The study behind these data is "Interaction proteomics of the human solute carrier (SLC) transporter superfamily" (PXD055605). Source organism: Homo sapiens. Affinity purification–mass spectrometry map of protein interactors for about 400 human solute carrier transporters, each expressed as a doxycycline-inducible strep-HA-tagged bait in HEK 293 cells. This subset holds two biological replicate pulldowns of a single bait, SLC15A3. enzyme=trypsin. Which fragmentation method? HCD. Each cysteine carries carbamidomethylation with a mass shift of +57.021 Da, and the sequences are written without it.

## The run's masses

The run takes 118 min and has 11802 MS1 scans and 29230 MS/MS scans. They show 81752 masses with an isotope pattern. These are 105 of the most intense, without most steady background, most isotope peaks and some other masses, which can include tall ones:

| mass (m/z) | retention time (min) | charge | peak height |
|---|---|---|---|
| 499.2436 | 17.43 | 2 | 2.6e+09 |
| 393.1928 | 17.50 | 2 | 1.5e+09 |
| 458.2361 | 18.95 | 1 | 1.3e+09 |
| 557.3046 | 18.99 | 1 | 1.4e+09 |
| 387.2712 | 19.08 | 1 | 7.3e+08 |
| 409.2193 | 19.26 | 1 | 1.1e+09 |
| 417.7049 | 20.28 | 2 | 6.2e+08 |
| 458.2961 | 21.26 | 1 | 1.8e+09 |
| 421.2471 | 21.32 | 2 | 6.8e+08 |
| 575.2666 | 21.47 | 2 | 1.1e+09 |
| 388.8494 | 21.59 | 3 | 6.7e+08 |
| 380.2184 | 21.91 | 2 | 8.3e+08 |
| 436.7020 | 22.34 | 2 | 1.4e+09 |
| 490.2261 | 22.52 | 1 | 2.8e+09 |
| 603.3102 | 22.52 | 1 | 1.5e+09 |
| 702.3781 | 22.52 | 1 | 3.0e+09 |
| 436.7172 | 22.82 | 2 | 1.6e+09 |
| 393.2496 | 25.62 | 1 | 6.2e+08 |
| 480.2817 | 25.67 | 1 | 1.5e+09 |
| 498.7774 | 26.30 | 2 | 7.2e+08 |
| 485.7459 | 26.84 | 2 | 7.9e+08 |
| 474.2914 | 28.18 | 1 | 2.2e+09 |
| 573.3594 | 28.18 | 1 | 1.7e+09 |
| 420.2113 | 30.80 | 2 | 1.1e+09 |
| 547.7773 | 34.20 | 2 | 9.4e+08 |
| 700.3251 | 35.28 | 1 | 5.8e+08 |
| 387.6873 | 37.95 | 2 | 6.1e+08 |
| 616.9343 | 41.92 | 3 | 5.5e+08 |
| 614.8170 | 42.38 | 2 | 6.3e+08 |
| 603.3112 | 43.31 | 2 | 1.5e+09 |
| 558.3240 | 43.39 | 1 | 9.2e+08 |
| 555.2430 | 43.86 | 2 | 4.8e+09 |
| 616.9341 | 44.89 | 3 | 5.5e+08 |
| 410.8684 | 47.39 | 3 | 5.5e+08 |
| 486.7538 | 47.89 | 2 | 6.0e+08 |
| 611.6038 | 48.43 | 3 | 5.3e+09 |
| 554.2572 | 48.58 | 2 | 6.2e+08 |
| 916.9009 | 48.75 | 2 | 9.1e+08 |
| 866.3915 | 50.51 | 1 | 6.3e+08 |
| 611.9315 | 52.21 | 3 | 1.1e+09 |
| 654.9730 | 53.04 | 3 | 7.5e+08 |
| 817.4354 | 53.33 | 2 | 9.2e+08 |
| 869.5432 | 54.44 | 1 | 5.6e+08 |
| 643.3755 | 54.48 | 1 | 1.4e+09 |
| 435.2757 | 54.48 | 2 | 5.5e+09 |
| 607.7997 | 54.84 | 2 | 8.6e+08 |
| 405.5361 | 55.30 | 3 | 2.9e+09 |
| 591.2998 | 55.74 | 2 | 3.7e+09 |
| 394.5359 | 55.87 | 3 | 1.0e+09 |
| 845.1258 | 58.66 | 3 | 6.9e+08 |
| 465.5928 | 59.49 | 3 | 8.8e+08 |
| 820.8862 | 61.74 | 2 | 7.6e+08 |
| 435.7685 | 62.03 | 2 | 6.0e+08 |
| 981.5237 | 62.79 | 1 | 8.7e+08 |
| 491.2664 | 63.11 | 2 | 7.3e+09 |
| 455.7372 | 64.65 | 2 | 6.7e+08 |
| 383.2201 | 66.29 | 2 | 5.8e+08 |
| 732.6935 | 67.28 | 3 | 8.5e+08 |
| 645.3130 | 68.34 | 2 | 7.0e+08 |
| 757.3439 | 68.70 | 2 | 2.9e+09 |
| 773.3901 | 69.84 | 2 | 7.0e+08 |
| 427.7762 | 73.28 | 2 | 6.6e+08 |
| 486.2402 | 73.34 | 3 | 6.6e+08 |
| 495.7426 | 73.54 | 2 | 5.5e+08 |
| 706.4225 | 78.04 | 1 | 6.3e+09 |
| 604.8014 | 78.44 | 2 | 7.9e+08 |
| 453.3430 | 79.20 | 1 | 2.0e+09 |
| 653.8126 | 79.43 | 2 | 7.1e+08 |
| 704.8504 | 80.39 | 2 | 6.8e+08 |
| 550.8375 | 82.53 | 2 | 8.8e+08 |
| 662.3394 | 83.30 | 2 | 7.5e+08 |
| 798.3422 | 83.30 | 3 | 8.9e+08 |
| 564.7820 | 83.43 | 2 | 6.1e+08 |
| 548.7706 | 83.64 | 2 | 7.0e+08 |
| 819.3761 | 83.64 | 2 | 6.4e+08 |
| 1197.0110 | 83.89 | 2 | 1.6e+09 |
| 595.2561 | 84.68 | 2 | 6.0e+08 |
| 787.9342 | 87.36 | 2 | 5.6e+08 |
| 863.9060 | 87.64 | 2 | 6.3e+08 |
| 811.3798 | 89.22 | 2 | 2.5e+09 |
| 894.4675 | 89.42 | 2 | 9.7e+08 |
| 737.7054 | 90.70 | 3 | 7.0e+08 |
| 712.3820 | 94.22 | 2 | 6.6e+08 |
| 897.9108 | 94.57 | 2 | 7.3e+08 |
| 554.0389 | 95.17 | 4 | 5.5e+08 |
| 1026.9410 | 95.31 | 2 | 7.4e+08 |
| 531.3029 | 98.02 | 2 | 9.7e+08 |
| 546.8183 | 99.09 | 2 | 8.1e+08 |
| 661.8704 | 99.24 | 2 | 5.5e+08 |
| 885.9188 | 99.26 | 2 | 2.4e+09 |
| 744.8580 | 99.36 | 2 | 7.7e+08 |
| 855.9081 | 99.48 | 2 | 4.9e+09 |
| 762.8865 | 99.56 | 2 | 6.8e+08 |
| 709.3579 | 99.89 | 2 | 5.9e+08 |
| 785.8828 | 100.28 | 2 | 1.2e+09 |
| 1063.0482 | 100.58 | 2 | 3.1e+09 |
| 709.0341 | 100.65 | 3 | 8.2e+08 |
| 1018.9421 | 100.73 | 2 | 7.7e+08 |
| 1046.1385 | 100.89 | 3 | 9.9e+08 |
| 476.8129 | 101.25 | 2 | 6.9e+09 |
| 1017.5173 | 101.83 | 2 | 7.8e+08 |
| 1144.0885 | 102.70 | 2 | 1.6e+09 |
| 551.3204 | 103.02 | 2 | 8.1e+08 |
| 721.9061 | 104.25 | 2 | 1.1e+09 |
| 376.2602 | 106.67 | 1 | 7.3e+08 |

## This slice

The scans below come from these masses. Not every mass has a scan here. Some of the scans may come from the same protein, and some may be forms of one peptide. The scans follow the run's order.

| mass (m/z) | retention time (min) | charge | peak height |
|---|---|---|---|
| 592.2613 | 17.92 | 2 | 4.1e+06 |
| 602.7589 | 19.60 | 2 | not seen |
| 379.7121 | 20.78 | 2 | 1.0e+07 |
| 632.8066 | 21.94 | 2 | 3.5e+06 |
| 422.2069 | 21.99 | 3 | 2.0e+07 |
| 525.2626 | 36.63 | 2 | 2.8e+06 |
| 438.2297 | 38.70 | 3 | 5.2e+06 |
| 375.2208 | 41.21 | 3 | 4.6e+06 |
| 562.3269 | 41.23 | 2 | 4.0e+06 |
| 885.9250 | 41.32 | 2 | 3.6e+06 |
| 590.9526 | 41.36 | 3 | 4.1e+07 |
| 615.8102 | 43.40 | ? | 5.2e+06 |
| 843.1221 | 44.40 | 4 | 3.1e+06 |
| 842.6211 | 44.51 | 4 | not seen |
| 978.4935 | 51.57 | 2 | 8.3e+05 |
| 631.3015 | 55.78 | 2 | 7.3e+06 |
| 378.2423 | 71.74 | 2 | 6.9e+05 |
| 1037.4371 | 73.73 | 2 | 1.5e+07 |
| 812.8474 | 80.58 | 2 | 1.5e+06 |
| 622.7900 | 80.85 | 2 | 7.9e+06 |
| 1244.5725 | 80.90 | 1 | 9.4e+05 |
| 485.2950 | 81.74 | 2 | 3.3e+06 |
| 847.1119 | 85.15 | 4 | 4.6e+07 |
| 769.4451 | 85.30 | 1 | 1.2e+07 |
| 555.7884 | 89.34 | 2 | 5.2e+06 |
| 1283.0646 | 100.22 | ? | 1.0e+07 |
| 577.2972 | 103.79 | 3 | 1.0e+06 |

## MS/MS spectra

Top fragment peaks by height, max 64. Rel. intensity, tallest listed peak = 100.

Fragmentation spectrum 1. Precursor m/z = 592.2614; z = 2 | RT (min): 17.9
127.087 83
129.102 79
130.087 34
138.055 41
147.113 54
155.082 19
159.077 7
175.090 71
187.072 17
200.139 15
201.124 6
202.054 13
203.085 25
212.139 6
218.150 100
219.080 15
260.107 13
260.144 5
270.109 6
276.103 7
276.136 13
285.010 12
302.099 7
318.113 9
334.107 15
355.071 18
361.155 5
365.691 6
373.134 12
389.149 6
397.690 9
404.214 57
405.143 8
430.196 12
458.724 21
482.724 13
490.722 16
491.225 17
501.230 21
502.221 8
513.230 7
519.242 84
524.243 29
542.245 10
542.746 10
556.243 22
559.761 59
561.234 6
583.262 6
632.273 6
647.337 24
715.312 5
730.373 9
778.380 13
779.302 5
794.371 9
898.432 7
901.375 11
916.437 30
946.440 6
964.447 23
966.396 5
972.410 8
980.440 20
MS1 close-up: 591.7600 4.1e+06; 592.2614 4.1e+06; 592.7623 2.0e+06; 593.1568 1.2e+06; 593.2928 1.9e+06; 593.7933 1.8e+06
Potential peptides: {"KNEEMM(+15.99)EQK via the M+1 peak": "30%", "something else": "70%"}
Protein: Guanylate-binding protein 2 (GBP2, P32456), if the peptide is right
Fragment assignments:
  129.102 y1-H2O
  130.087 y1-NH3
  147.113 y1
  404.214 y3
  501.230 b4
  559.761 p-CH4SO++
  632.273 b5
  715.312 b6-CH4SO
  779.302 b6
  972.410 b8-CH4SO

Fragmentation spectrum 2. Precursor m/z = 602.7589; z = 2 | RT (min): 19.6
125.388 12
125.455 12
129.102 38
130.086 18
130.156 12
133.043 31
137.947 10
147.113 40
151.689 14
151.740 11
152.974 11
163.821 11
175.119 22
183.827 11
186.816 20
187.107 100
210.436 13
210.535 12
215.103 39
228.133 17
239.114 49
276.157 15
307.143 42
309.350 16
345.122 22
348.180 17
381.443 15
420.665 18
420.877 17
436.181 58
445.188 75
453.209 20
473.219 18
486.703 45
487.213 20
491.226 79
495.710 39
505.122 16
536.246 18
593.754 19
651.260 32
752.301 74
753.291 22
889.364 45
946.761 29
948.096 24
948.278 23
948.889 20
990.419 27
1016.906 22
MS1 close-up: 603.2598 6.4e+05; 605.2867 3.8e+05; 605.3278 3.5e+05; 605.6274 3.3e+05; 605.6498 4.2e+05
Potential peptides: {"DVTHTCPSCK": "99%"}
Protein: Cell death-inducing p53-target protein 1 (CDIP1, Q9H305)
Fragment assignments:
  129.102 y1-H2O
  130.086 y1-NH3
  133.043 imm. C(cam)
  147.113 y1
  187.107 a2
  215.103 b2
  239.114 internal TH
  307.143 y2
  345.122 internal CPS
  436.181 y7-H2O++
  445.188 y7++
  453.209 b4
  473.219 y4-H2O
  486.703 y8-H2O++
  491.226 y4
  495.710 y8++
  536.246 b5-H2O
  593.754 p-H2O++
  651.260 y5
  752.301 y6
  889.364 y7
  990.419 y8

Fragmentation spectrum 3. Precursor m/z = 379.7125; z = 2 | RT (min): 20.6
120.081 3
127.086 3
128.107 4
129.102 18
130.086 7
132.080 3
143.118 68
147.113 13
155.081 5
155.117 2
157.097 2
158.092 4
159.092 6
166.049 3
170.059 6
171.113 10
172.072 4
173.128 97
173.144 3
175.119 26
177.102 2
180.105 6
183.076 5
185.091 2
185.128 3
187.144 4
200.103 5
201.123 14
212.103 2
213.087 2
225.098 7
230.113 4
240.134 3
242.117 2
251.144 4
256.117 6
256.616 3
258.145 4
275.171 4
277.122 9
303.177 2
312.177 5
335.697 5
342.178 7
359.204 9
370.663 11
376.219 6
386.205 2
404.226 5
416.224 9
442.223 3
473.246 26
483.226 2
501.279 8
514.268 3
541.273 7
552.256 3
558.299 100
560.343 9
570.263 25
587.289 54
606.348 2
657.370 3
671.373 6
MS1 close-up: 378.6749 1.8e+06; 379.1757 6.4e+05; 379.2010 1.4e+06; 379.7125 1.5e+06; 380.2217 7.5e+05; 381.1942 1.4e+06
Potential peptides: {"TVGPTQR": "99%"}
Protein: Protein YIPF3 (YIPF3, Q9GZM5)
Fragment assignments:
  158.092 y1-NH3
  173.128 a2
  175.119 y1
  201.123 b2
  240.134 b3-H2O
  251.144 y4++
  258.145 b3
  303.177 y2
  404.226 y3
  501.279 y4
  541.273 y5-NH3
  558.299 y5
  657.370 y6
Probably mixed in: GINGGPSR/2 at m/z 379.20, with b2 171.113, b4 342.178, y3 359.204, y4 416.224, y5 473.246, y6 587.289

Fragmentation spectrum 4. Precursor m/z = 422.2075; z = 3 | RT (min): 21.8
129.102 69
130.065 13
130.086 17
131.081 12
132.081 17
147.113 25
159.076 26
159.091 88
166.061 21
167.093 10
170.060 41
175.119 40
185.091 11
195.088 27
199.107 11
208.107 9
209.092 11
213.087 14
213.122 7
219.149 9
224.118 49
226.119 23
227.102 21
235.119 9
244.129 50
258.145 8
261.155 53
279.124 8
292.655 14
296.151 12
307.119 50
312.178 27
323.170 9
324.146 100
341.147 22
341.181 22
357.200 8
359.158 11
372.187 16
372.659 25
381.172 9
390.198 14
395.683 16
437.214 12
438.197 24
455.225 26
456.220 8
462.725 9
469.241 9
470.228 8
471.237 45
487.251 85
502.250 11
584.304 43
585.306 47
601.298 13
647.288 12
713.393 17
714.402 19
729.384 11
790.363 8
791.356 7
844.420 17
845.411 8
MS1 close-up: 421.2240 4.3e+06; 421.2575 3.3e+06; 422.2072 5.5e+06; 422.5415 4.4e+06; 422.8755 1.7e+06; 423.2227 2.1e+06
Potential peptides: {"WHPDKNPENK": "99%"}
Protein: DnaJ homolog subfamily B member 6 (DNAJB6, O75190) (or a close relative)
Fragment assignments:
  129.102 y1-H2O
  130.086 y1-NH3
  131.081 y2++
  147.113 y1
  159.091 imm. W
  185.091 internal PD-CO
  199.107 internal PE-CO
  209.092 internal PE-H2O
  213.087 internal PD
  227.102 internal PE
  235.119 internal HP
  244.129 y4++
  261.155 y2
  296.151 a2
  324.146 b2
  341.147 internal NPE
  341.181 internal PDK
  372.187 y3-H2O
  381.172 b6-NH3++
  390.198 y3
  455.225 internal PDKN
  462.725 y8-NH3++
  469.241 y4-H2O
  470.228 y4-NH3
  471.237 y8++
  487.251 y4
  601.298 y5
  647.288 b5-NH3
  729.384 y6
  844.420 y7

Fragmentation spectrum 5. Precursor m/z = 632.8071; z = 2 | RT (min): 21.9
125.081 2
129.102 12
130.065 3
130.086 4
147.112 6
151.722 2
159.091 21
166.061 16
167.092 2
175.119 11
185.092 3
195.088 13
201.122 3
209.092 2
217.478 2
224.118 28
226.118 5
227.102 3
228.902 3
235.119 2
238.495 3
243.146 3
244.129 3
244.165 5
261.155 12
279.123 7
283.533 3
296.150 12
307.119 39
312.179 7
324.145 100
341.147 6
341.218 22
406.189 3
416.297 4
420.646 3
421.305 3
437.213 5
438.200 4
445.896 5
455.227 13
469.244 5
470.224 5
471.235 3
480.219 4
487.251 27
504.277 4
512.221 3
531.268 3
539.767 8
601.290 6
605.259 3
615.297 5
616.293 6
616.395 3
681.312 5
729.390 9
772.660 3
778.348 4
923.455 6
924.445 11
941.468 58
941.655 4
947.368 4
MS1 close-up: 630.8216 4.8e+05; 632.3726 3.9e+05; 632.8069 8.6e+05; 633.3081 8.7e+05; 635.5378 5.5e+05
The same neutral mass as scan 4, in a different charge state and at about the same time. Recurring here: scan 4's b2, y1, y2, y4, y5, y6 and y8++.
Potential peptides: {"WHPDKNPENK": "99%"}
Protein: DnaJ homolog subfamily B member 6 (DNAJB6, O75190) (or a close relative)
Fragment assignments:
  129.102 y1-H2O
  130.086 y1-NH3
  147.112 y1
  159.091 imm. W
  209.092 internal PE-H2O
  227.102 internal PE
  235.119 internal HP
  243.146 y2-H2O
  244.129 y2-NH3
  261.155 y2
  296.150 a2
  324.145 b2
  341.147 internal NPE
  455.227 internal PDKN
  469.244 y4-H2O
  470.224 y4-NH3
  471.235 y8++
  487.251 y4
  539.767 y9++
  601.290 y5
  729.390 y6
  923.455 y8-H2O
  924.445 y8-NH3
  941.468 y8

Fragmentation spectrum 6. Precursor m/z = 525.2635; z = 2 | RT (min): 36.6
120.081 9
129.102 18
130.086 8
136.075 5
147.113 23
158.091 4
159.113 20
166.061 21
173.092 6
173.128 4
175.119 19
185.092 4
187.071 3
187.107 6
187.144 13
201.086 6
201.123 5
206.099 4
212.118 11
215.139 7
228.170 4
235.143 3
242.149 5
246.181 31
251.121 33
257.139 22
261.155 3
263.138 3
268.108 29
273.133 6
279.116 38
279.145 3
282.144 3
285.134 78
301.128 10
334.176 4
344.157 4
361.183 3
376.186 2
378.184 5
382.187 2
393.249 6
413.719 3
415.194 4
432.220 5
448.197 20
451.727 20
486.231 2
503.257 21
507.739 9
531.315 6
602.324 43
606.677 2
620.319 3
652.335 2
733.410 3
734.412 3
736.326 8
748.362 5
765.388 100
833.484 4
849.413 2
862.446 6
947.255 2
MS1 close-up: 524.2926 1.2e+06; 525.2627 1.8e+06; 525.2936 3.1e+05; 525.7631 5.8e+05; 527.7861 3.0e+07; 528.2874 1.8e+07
Potential peptides: {"FHYVAAGER": "99%"}
Protein: Epoxide hydrolase 4 (EPHX4, Q8IUS5)
Fragment assignments:
  120.081 imm. F
  136.075 imm. Y
  158.091 y1-NH3
  175.119 y1
  187.071 internal GE
  235.143 internal YV-CO
  242.149 internal VAA
  257.139 a2
  263.138 internal YV
  273.133 internal HY-CO
  285.134 b2
  301.128 internal HY
  334.176 internal YVA
  344.157 y3-NH3
  361.183 y3
  415.194 y4-NH3
  432.220 y4
  448.197 b3
  451.727 y8++
  486.231 y5-NH3
  503.257 y5
  602.324 y6
  748.362 y7-NH3
  765.388 y7

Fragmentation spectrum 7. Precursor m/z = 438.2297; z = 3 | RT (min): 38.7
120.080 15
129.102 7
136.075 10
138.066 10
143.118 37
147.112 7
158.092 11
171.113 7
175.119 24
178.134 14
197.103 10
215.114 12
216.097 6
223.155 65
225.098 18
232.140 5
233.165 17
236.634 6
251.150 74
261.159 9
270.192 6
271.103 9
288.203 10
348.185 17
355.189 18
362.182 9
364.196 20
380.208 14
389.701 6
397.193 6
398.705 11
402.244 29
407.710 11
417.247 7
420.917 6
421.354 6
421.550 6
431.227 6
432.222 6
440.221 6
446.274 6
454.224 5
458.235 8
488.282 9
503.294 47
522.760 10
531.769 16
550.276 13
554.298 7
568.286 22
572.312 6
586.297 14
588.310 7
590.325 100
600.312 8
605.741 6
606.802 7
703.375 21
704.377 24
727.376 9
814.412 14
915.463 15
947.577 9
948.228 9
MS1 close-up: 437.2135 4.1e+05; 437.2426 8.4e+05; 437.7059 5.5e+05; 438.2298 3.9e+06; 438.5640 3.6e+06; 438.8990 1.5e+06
Potential peptides: {"HLFTSHSTGIGR": "99%"}
Protein: Epoxide hydrolase 4 (EPHX4, Q8IUS5)
Fragment assignments:
  120.080 imm. F
  143.118 internal GI-CO
  158.092 y1-NH3
  171.113 internal GI
  175.119 y1
  197.103 internal SH-CO
  215.114 y2-NH3
  223.155 a2
  225.098 internal SH
  232.140 y2
  233.165 internal LF-CO
  251.150 b2
  261.159 internal LF
  355.189 y7-H2O++
  362.182 b6++
  364.196 y7++
  380.208 b3-H2O
  398.705 y8-H2O++
  402.244 y4
  407.710 y8++
  432.222 p-H2O+++
  458.235 y9++
  503.294 y5
  522.760 y10-H2O++
  531.769 y10++
  568.286 b5-H2O
  572.312 y6-H2O
  586.297 b5
  588.310 y11++
  590.325 y6
  814.412 y8
  915.463 y9

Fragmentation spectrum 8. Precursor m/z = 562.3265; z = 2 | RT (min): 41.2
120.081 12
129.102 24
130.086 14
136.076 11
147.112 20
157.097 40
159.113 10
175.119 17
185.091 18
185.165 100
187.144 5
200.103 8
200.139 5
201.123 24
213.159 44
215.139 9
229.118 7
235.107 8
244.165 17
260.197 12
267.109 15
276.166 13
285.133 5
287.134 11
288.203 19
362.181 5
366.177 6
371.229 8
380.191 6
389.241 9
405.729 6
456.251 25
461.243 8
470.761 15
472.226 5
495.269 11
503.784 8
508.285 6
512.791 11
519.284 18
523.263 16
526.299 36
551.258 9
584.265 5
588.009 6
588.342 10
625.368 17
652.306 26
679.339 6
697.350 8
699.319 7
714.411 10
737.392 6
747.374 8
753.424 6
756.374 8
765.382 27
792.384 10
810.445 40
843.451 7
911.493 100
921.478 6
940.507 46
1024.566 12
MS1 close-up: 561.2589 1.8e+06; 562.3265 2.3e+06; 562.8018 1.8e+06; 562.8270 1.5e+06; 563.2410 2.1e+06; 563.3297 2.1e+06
Potential peptides: {"VLTGQVHELK": "99%"}
Protein: Ceramide synthase 1 (CERS1, P27544)
Fragment assignments:
  129.102 y1-H2O
  130.086 y1-NH3
  147.112 y1
  185.165 a2
  187.144 internal LT-CO
  213.159 b2
  215.139 internal LT
  260.197 y2
  267.109 internal HE
  287.134 internal TGQ
  362.181 internal HEL-H2O
  366.177 internal VHE
  371.229 b4
  380.191 internal HEL
  389.241 y3
  405.729 y7++
  456.251 y8++
  503.784 y9-H2O++
  508.285 y4-H2O
  512.791 y9++
  526.299 y4
  625.368 y5
  753.424 y6
  810.445 y7
  911.493 y8

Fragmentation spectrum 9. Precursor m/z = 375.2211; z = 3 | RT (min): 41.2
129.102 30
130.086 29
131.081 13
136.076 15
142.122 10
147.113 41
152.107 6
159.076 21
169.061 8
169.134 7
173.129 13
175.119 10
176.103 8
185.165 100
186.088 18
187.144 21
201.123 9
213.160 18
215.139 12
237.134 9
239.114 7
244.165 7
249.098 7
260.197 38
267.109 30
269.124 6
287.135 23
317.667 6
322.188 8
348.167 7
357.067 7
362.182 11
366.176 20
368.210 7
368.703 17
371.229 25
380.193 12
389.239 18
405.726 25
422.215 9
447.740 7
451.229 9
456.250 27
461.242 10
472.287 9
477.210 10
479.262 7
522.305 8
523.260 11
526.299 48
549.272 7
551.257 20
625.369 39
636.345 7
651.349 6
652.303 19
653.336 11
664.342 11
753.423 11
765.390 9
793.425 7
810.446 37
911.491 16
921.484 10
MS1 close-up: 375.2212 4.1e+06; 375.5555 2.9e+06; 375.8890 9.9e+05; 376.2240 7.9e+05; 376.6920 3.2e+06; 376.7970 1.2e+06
The same neutral mass as scan 8, in a different charge state and at about the same time. The peaks in common include that scan's y3, y4, y5, y6, y7, y7++, y8 and y8++.
Potential peptides: {"VLTGQVHELK": "99%"}
Protein: Ceramide synthase 1 (CERS1, P27544)
Fragment assignments:
  129.102 y1-H2O
  130.086 y1-NH3
  131.081 internal TG-CO
  147.113 y1
  159.076 internal TG
  185.165 a2
  186.088 internal GQ
  187.144 internal LT-CO
  213.160 b2
  215.139 internal LT
  237.134 internal VH
  239.114 internal HE-CO
  249.098 internal HE-H2O
  260.197 y2
  267.109 internal HE
  269.124 internal TGQ-H2O
  287.135 internal TGQ
  348.167 internal VHE-H2O
  362.182 internal HEL-H2O
  366.176 internal VHE
  368.210 b7++
  368.703 y6-NH3++
  371.229 b4
  380.193 internal HEL
  389.239 y3
  405.726 y7++
  422.215 internal GQVH
  447.740 y8-NH3++
  456.250 y8++
  479.262 internal VHEL
  526.299 y4
  625.369 y5
  753.423 y6
  793.425 y7-NH3
  810.446 y7
  911.491 y8

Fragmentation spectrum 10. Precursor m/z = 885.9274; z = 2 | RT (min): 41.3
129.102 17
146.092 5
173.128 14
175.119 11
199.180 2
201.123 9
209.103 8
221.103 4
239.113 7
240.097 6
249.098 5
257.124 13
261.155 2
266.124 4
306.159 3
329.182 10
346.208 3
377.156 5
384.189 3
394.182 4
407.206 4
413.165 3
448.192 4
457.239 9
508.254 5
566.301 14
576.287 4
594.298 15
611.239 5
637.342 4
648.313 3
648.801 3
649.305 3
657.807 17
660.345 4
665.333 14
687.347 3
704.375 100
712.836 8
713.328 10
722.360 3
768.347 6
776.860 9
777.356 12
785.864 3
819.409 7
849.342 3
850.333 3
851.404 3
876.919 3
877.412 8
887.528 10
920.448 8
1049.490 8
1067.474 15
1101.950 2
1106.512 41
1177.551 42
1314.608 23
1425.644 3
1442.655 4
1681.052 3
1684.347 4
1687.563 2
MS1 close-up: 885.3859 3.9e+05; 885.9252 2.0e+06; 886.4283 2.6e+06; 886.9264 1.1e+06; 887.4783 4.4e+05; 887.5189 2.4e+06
Potential peptides: {"TVQQHAGETDPVTTMR": "99%"}
Protein: Hydroxyacylglutathione hydrolase, mitochondrial (HAGH, Q16775)
Fragment assignments:
  173.128 a2
  175.119 y1
  201.123 b2
  209.103 internal HA
  257.124 internal QQ
  266.124 internal QH
  306.159 y2
  329.182 b3
  394.182 internal QQH
  407.206 y3
  457.239 b4
  508.254 y4
  566.301 a5
  576.287 b5-H2O
  594.298 b5
  637.342 a6
  648.313 b6-NH3
  648.801 y12-H2O++
  649.305 y12-H2O++ M+1
  657.807 y12++
  665.333 b6
  687.347 y6-NH3
  704.375 y6
  712.836 y13-H2O++
  713.328 y13-NH3++
  722.360 b7
  776.860 y14-H2O++
  777.356 y14-NH3++
  785.864 y14++
  819.409 y7
  851.404 b8
  876.919 p-H2O++
  877.412 p-NH3++
  920.448 y8
  1049.490 y9
  1067.474 b10
  1106.512 y10
  1177.551 y11
  1314.608 y12
  1425.644 y13-NH3
  1442.655 y13

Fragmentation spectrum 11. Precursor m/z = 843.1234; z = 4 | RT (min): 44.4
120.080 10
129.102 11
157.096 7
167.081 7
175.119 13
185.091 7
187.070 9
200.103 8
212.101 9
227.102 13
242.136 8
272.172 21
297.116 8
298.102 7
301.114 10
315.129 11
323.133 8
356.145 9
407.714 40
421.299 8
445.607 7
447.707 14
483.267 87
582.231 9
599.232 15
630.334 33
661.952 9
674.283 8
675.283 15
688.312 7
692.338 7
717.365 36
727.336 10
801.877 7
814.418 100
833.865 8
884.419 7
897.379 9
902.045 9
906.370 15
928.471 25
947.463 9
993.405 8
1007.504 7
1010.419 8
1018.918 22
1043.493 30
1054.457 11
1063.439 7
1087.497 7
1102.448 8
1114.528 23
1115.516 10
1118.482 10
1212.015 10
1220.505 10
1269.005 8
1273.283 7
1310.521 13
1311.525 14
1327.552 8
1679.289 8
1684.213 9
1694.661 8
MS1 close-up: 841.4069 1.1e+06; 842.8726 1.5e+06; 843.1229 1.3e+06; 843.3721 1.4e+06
Potential peptides: {"EPNGSAHSSGSTSEKPEEQDAQADNPSFPNPR via the M+2 peak": "90%"}
Protein: Adenylate cyclase type 3 (ADCY3, O60266)
Fragment assignments:
  120.080 imm. F
  157.096 internal PS-CO
  167.081 internal PS-H2O
  175.119 y1
  185.091 internal PS
  187.070 internal DA
  200.103 internal AQ
  212.101 internal PN
  227.102 b2
  242.136 y4++
  272.172 y2
  301.114 internal ADN
  315.129 internal QDA
  323.133 b3-H2O
  356.145 internal PEE
  407.714 y7++
  483.267 y4
  599.232 internal PEEQD
  630.334 y5
  675.283 b7-H2O
  717.365 y6
  814.418 y7
  897.379 b18-H2O++
  928.471 y8
  993.405 b11-H2O
  1018.918 b20-H2O++
  1043.493 y9
  1063.439 b21++
  1114.528 y10
  1118.482 b22-H2O++
  1220.505 b24++
  1269.005 b25-NH3++
  1310.521 b14-H2O
  1311.525 b14-H2O M+1

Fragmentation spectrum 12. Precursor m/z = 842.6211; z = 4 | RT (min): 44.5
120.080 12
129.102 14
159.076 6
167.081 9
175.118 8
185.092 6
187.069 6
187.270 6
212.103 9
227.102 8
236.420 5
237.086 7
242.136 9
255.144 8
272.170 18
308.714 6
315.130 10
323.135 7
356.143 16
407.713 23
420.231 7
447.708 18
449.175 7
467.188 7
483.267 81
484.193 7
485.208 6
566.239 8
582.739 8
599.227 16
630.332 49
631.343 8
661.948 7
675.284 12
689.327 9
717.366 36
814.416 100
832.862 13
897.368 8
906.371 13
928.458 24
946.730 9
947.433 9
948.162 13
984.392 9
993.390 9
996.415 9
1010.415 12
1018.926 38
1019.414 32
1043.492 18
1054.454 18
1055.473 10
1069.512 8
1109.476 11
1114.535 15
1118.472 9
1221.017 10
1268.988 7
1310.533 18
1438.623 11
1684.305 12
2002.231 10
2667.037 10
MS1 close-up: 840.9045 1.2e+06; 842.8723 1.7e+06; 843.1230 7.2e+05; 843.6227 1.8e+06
Potential peptides: {"EPNGSAHSSGSTSEKPEEQDAQADNPSFPNPR": "90%"}
Protein: Adenylate cyclase type 3 (ADCY3, O60266)
Fragment assignments:
  120.080 imm. F
  159.076 internal SA
  167.081 internal PS-H2O
  175.118 y1
  185.092 internal PS
  187.069 internal DA
  212.103 internal PN
  227.102 b2
  242.136 y4++
  255.144 y2-NH3
  272.170 y2
  315.130 internal QDA
  323.135 b3-H2O
  356.143 internal PEE
  407.713 y7++
  467.188 b5-H2O
  483.267 y4
  599.227 internal PEEQD
  630.332 y5
  675.284 b7-H2O
  717.366 y6
  814.416 y7
  832.862 b17-H2O++
  897.368 b18-H2O++
  906.371 b18++
  928.458 y8
  947.433 y17-H2O++
  993.390 b11-H2O
  1018.926 b20-H2O++
  1019.414 b20-NH3++
  1043.492 y9
  1054.454 b21-H2O++
  1114.535 y10
  1118.472 b22-H2O++
  1310.533 b14-H2O
  1438.623 b15-H2O

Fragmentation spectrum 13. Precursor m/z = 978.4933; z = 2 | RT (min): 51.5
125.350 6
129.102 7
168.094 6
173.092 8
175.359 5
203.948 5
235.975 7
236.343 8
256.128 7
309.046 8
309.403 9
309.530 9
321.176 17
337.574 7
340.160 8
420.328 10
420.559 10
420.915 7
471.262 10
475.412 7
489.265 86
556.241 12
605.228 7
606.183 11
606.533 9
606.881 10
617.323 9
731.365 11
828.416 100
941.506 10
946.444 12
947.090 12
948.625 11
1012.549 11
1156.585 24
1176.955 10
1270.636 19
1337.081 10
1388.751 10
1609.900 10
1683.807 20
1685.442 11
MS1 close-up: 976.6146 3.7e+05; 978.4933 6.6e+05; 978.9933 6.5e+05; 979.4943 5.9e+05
Potential peptides: {"TATQNGLNGSALPNGAPASSK": "99%"}
Protein: Adenylate cyclase type 3 (ADCY3, O60266)
Fragment assignments:
  129.102 y1-H2O
  173.092 b2
  256.128 b3-H2O
  321.176 y3
  340.160 internal PNGA
  471.262 y10++
  489.265 y5
  556.241 b6-NH3
  617.323 y7
  731.365 y8
  828.416 y9
  941.506 y10
  1012.549 y11
  1156.585 y13
  1270.636 y14

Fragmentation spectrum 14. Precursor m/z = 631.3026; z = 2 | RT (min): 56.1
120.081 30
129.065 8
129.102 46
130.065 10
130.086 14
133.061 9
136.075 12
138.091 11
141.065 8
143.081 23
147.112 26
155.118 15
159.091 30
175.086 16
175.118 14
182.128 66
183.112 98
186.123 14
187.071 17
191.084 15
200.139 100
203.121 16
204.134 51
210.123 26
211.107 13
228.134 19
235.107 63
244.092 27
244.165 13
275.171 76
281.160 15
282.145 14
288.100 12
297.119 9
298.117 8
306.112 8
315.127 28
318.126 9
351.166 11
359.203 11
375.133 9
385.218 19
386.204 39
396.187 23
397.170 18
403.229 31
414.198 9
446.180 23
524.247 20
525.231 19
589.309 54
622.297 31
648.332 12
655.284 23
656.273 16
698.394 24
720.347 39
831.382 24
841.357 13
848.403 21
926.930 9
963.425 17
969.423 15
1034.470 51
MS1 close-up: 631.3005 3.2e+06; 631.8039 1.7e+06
Potential peptides: {"QVADQMWQAGK": "99%"}
Protein: Protein YIPF3 (YIPF3, Q9GZM5)
Fragment assignments:
  129.065 internal AG
  129.102 y1-H2O
  130.086 y1-NH3
  147.112 y1
  159.091 imm. W
  186.123 y2-H2O
  187.071 internal AD
  200.139 a2
  204.134 y2
  210.123 b2-H2O
  211.107 b2-NH3
  228.134 b2
  244.092 internal DQ
  275.171 y3
  281.160 b3-H2O
  282.145 b3-NH3
  315.127 internal ADQ
  318.126 internal MW
  375.133 internal DQM
  385.218 y4-H2O
  386.204 y4-NH3
  396.187 b4-H2O
  397.170 b4-NH3
  403.229 y4
  414.198 b4
  524.247 b5-H2O
  525.231 b5-NH3
  589.309 y5
  622.297 p-H2O++
  655.284 b6-H2O
  656.273 b6-NH3
  720.347 y6
  831.382 y7-NH3
  841.357 b7-H2O
  848.403 y7
  963.425 y8
  969.423 b8-H2O
  1034.470 y9

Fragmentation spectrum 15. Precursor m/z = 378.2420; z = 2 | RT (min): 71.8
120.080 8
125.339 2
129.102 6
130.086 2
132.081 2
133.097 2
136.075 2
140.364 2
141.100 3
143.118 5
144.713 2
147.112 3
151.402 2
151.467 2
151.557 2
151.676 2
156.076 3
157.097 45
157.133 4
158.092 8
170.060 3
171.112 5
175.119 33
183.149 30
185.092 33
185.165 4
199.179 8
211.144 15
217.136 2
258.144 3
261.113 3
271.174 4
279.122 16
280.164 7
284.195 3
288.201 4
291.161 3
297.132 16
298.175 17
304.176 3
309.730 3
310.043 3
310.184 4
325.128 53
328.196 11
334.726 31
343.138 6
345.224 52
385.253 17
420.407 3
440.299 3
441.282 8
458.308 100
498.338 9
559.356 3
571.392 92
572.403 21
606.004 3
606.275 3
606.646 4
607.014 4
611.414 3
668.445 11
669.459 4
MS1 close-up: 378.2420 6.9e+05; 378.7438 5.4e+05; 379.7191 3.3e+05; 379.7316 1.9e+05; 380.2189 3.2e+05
Potential peptides: {"SPLLGLR": "99%"}
Protein: Aquaporin-11 (AQP11, Q8NBQ7)
Fragment assignments:
  143.118 internal LG-CO
  157.097 a2
  158.092 y1-NH3
  171.112 internal LG
  175.119 y1
  183.149 internal PL-CO
  185.092 b2
  211.144 internal PL
  271.174 y2-NH3
  280.164 b3-H2O
  284.195 internal LLG
  288.201 y2
  298.175 b3
  328.196 y3-NH3
  334.726 y6++
  345.224 y3
  440.299 y4-H2O
  441.282 y4-NH3
  458.308 y4
  571.392 y5
  668.445 y6

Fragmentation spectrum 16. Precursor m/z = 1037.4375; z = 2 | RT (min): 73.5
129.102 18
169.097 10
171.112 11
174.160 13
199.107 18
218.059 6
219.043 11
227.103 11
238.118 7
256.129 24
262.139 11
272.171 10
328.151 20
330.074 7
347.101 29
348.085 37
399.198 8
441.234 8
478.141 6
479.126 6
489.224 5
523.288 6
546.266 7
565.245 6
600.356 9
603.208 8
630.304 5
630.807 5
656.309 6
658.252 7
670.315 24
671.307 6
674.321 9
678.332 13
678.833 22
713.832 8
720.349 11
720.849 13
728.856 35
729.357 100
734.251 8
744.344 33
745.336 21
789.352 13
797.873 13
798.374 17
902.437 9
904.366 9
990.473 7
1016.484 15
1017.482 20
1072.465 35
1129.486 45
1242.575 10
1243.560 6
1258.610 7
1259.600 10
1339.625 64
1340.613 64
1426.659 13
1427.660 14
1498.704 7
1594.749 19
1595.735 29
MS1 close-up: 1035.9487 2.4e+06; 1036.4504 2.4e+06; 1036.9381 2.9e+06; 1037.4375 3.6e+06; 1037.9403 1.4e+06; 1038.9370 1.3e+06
Potential peptides: no reliable match

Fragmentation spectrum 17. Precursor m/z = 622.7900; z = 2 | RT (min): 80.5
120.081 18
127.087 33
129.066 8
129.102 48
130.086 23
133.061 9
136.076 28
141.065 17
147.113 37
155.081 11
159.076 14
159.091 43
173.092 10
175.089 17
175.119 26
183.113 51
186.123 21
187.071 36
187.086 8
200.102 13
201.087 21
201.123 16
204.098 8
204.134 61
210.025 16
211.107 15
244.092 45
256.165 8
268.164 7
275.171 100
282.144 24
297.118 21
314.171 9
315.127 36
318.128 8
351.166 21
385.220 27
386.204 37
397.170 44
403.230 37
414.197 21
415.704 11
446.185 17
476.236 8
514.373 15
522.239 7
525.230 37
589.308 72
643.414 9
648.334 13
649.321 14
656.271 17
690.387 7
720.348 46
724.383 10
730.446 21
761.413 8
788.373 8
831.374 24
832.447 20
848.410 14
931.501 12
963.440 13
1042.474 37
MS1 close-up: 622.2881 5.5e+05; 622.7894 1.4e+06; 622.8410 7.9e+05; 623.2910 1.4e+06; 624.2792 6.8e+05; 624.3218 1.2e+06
Compared with scan 14, the neutral mass is about 17.03 Da lighter. Recurring here: that scan's y1, y2, y3, y4, y5, y6, y7 and y8. Shifted by that mass: scan 14's b2 to 211.107, b4 to 397.170.
Potential peptides: {"(-17.03)-QVADQMWQAGK": "99%"}
Protein: Protein YIPF3 (YIPF3, Q9GZM5)
Fragment assignments:
  129.066 internal AG
  129.102 y1-H2O
  130.086 y1-NH3
  147.113 y1
  159.076 internal AD-CO
  159.091 imm. W
  183.113 a2
  186.123 y2-H2O
  187.071 internal AD
  200.102 internal QA
  204.134 y2
  211.107 b2
  244.092 internal DQ
  275.171 y3
  282.144 b3
  315.127 internal ADQ
  318.128 internal MW
  385.220 y4-H2O
  386.204 y4-NH3
  397.170 b4
  403.230 y4
  414.197 internal VADQ
  446.185 internal QMW
  525.230 b5
  589.308 y5
  656.271 b6
  720.348 y6
  831.374 y7-NH3
  848.410 y7
  963.440 y8

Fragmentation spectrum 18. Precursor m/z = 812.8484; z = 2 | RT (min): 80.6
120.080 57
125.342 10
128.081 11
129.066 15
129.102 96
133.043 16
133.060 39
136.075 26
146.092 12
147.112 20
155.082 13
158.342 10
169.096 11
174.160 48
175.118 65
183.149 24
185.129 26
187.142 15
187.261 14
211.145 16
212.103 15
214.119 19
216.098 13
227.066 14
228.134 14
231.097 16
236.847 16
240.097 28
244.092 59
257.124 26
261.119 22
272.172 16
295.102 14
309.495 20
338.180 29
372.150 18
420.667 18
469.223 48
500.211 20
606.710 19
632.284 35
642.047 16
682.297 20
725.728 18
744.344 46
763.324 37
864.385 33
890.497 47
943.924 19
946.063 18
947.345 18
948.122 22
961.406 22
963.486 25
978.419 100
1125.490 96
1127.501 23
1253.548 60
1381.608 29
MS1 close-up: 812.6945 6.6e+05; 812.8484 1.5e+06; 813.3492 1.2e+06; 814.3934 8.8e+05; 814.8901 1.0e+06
Potential peptides: {"DQQQFNTMYMYR": "99%"}
Protein: Adenylate cyclase type 3 (ADCY3, O60266)
Fragment assignments:
  120.080 imm. F
  136.075 imm. Y
  175.118 y1
  216.098 a2
  227.066 b2-NH3
  244.092 b2
  257.124 internal QQ
  338.180 y2
  372.150 b3
  469.223 y3
  500.211 b4
  632.284 y4
  682.297 y10-H2O++
  763.324 y5
  864.385 y6
  961.406 y7-NH3
  978.419 y7
  1125.490 y8
  1253.548 y9
  1381.608 y10

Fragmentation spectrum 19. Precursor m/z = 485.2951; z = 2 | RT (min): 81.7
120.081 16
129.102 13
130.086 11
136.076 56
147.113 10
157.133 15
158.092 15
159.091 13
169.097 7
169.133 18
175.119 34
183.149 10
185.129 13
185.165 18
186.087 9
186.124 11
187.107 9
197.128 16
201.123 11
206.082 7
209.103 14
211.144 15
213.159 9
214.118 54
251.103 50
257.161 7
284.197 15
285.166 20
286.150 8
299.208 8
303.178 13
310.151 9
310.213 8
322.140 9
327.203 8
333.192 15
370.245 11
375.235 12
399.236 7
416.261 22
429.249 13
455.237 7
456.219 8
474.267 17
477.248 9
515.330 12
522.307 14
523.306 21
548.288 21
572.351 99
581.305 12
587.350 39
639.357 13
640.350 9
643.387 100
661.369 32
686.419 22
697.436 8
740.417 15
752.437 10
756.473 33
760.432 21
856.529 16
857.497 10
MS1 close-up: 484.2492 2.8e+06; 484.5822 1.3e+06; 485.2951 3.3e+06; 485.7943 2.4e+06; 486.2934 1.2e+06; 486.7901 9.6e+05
Potential peptides: {"GGVLAGVIGAR": "99%"}
Protein: Adenylate cyclase type 3 (ADCY3, O60266)
Fragment assignments:
  158.092 y1-NH3
  175.119 y1
  186.124 a3
  214.118 b3
  284.197 internal VLA
  285.166 y3-H2O
  286.150 y3-NH3
  299.208 a4
  303.178 y3
  327.203 b4
  399.236 y4-NH3
  416.261 y4
  515.330 y5
  572.351 y6
  643.387 y7
  756.473 y8

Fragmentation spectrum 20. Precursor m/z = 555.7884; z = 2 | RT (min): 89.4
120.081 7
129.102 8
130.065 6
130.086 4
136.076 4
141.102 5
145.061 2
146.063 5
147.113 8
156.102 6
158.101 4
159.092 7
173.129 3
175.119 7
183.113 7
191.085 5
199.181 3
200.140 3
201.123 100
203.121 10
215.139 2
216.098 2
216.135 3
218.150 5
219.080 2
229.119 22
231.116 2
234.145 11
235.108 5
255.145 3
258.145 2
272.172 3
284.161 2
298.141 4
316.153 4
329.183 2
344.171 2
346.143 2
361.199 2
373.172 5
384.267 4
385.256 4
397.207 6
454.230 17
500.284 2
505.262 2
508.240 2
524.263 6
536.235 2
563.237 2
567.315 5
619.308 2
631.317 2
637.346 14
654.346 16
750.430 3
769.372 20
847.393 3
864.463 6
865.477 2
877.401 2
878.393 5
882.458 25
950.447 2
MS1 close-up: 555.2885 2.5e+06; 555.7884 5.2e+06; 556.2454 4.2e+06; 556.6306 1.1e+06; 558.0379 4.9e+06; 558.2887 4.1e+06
Potential peptides: {"DILDSLGYSK": "99%"}
Protein: Epoxide hydrolase 4 (EPHX4, Q8IUS5)
Fragment assignments:
  129.102 y1-H2O
  130.086 y1-NH3
  136.076 imm. Y
  147.113 y1
  201.123 a2
  216.135 y2-H2O
  229.119 b2
  234.145 y2
  258.145 internal SLG
  284.161 y5++
  298.141 internal LDS-H2O
  316.153 internal LDS
  373.172 internal DSLG
  397.207 y3
  454.230 y4
  567.315 y5
  654.346 y6
  769.372 y7
  882.458 y8

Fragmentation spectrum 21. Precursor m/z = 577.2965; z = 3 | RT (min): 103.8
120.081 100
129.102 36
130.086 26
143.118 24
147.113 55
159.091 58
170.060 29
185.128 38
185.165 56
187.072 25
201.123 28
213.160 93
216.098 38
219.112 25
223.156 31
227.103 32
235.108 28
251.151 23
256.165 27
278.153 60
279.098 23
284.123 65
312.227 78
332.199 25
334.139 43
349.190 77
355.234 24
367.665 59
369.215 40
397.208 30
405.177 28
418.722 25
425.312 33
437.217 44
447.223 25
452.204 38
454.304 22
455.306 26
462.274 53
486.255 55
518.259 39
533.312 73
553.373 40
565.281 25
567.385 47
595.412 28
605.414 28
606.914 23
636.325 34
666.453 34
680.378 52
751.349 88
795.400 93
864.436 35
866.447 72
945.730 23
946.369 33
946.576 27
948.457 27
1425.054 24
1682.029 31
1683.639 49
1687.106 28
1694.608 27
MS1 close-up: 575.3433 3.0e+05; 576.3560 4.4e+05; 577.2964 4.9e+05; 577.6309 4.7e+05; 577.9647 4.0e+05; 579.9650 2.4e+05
Potential peptides: {"WQHLADLADFALAMK": "99%"}
Protein: Adenylate cyclase type 3 (ADCY3, O60266)
Fragment assignments:
  120.081 imm. F
  129.102 y1-H2O
  130.086 y1-NH3
  147.113 y1
  159.091 imm. W
  256.165 internal ALA
  278.153 y2
  332.199 internal FAL
  334.139 internal ADF
  349.190 y3
  367.665 b6-NH3++
  405.177 internal ADFA
  437.217 internal HLAD
  447.223 internal LADF
  452.204 b3
  462.274 y4
  533.312 y5
  565.281 b4
  636.325 b5
  680.378 y6
  751.349 b6
  795.400 y7
  864.436 b7
  866.447 y8

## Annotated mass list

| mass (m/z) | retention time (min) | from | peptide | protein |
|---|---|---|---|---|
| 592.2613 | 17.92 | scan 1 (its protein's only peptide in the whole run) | KNEEMM(+15.99)EQK via the M+1 peak (only a guess) | GBP2, if the peptide is right (rests on one peptide) |
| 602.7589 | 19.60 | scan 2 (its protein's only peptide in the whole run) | DVTHTCPSCK | CDIP1 (rests on one peptide) |
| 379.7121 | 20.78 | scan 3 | TVGPTQR | YIPF3 |
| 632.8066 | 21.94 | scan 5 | WHPDKNPENK | DNAJB6 (or a close relative) |
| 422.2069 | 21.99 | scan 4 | WHPDKNPENK | DNAJB6 (or a close relative) |
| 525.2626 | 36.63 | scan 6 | FHYVAAGER | EPHX4 |
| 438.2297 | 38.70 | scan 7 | HLFTSHSTGIGR | EPHX4 |
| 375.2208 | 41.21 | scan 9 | VLTGQVHELK | CERS1 |
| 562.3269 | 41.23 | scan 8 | VLTGQVHELK | CERS1 |
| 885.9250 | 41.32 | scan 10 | TVQQHAGETDPVTTMR | HAGH |
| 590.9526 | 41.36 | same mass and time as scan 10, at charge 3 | TVQQHAGETDPVTTMR | HAGH |
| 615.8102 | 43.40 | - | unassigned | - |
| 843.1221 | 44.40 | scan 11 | EPNGSAHSSGSTSEKPEEQDAQADNPSFPNPR via the M+2 peak | ADCY3 |
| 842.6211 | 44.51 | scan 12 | EPNGSAHSSGSTSEKPEEQDAQADNPSFPNPR | ADCY3 |
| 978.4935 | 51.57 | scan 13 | TATQNGLNGSALPNGAPASSK | ADCY3 |
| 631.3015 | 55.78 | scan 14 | QVADQMWQAGK | YIPF3 |
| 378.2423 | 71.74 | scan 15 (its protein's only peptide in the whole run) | SPLLGLR | AQP11 (rests on one peptide) |
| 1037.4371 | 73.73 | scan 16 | unassigned | - |
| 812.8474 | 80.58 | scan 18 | DQQQFNTMYMYR | ADCY3 |
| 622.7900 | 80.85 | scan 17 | (-17.03)-QVADQMWQAGK | YIPF3 |
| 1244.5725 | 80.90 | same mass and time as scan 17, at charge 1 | (-17.03)-QVADQMWQAGK | YIPF3 |
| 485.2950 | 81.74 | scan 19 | GGVLAGVIGAR | ADCY3 |
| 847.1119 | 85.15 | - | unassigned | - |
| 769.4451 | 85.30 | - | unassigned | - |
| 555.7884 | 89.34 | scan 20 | DILDSLGYSK | EPHX4 |
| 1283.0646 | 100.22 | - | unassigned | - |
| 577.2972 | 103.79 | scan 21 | WQHLADLADFALAMK | ADCY3 |

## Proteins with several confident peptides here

- Scans 3, 14 and 17: 2 peptides of Protein YIPF3 (YIPF3, Q9GZM5). These scans cover residues 92-102 and 268-274 of its 350 residues.
- Scans 6, 7 and 20: 3 peptides of Epoxide hydrolase 4 (EPHX4, Q8IUS5). These scans cover residues 83-91, 153-162 and 240-251 of its 362 residues.
- Scans 11, 12, 13, 18, 19 and 21: 5 peptides of Adenylate cyclase type 3 (ADCY3, O60266). These scans cover residues 303-314, 502-522, 533-564, 1010-1024 and 1047-1057 of its 1144 residues.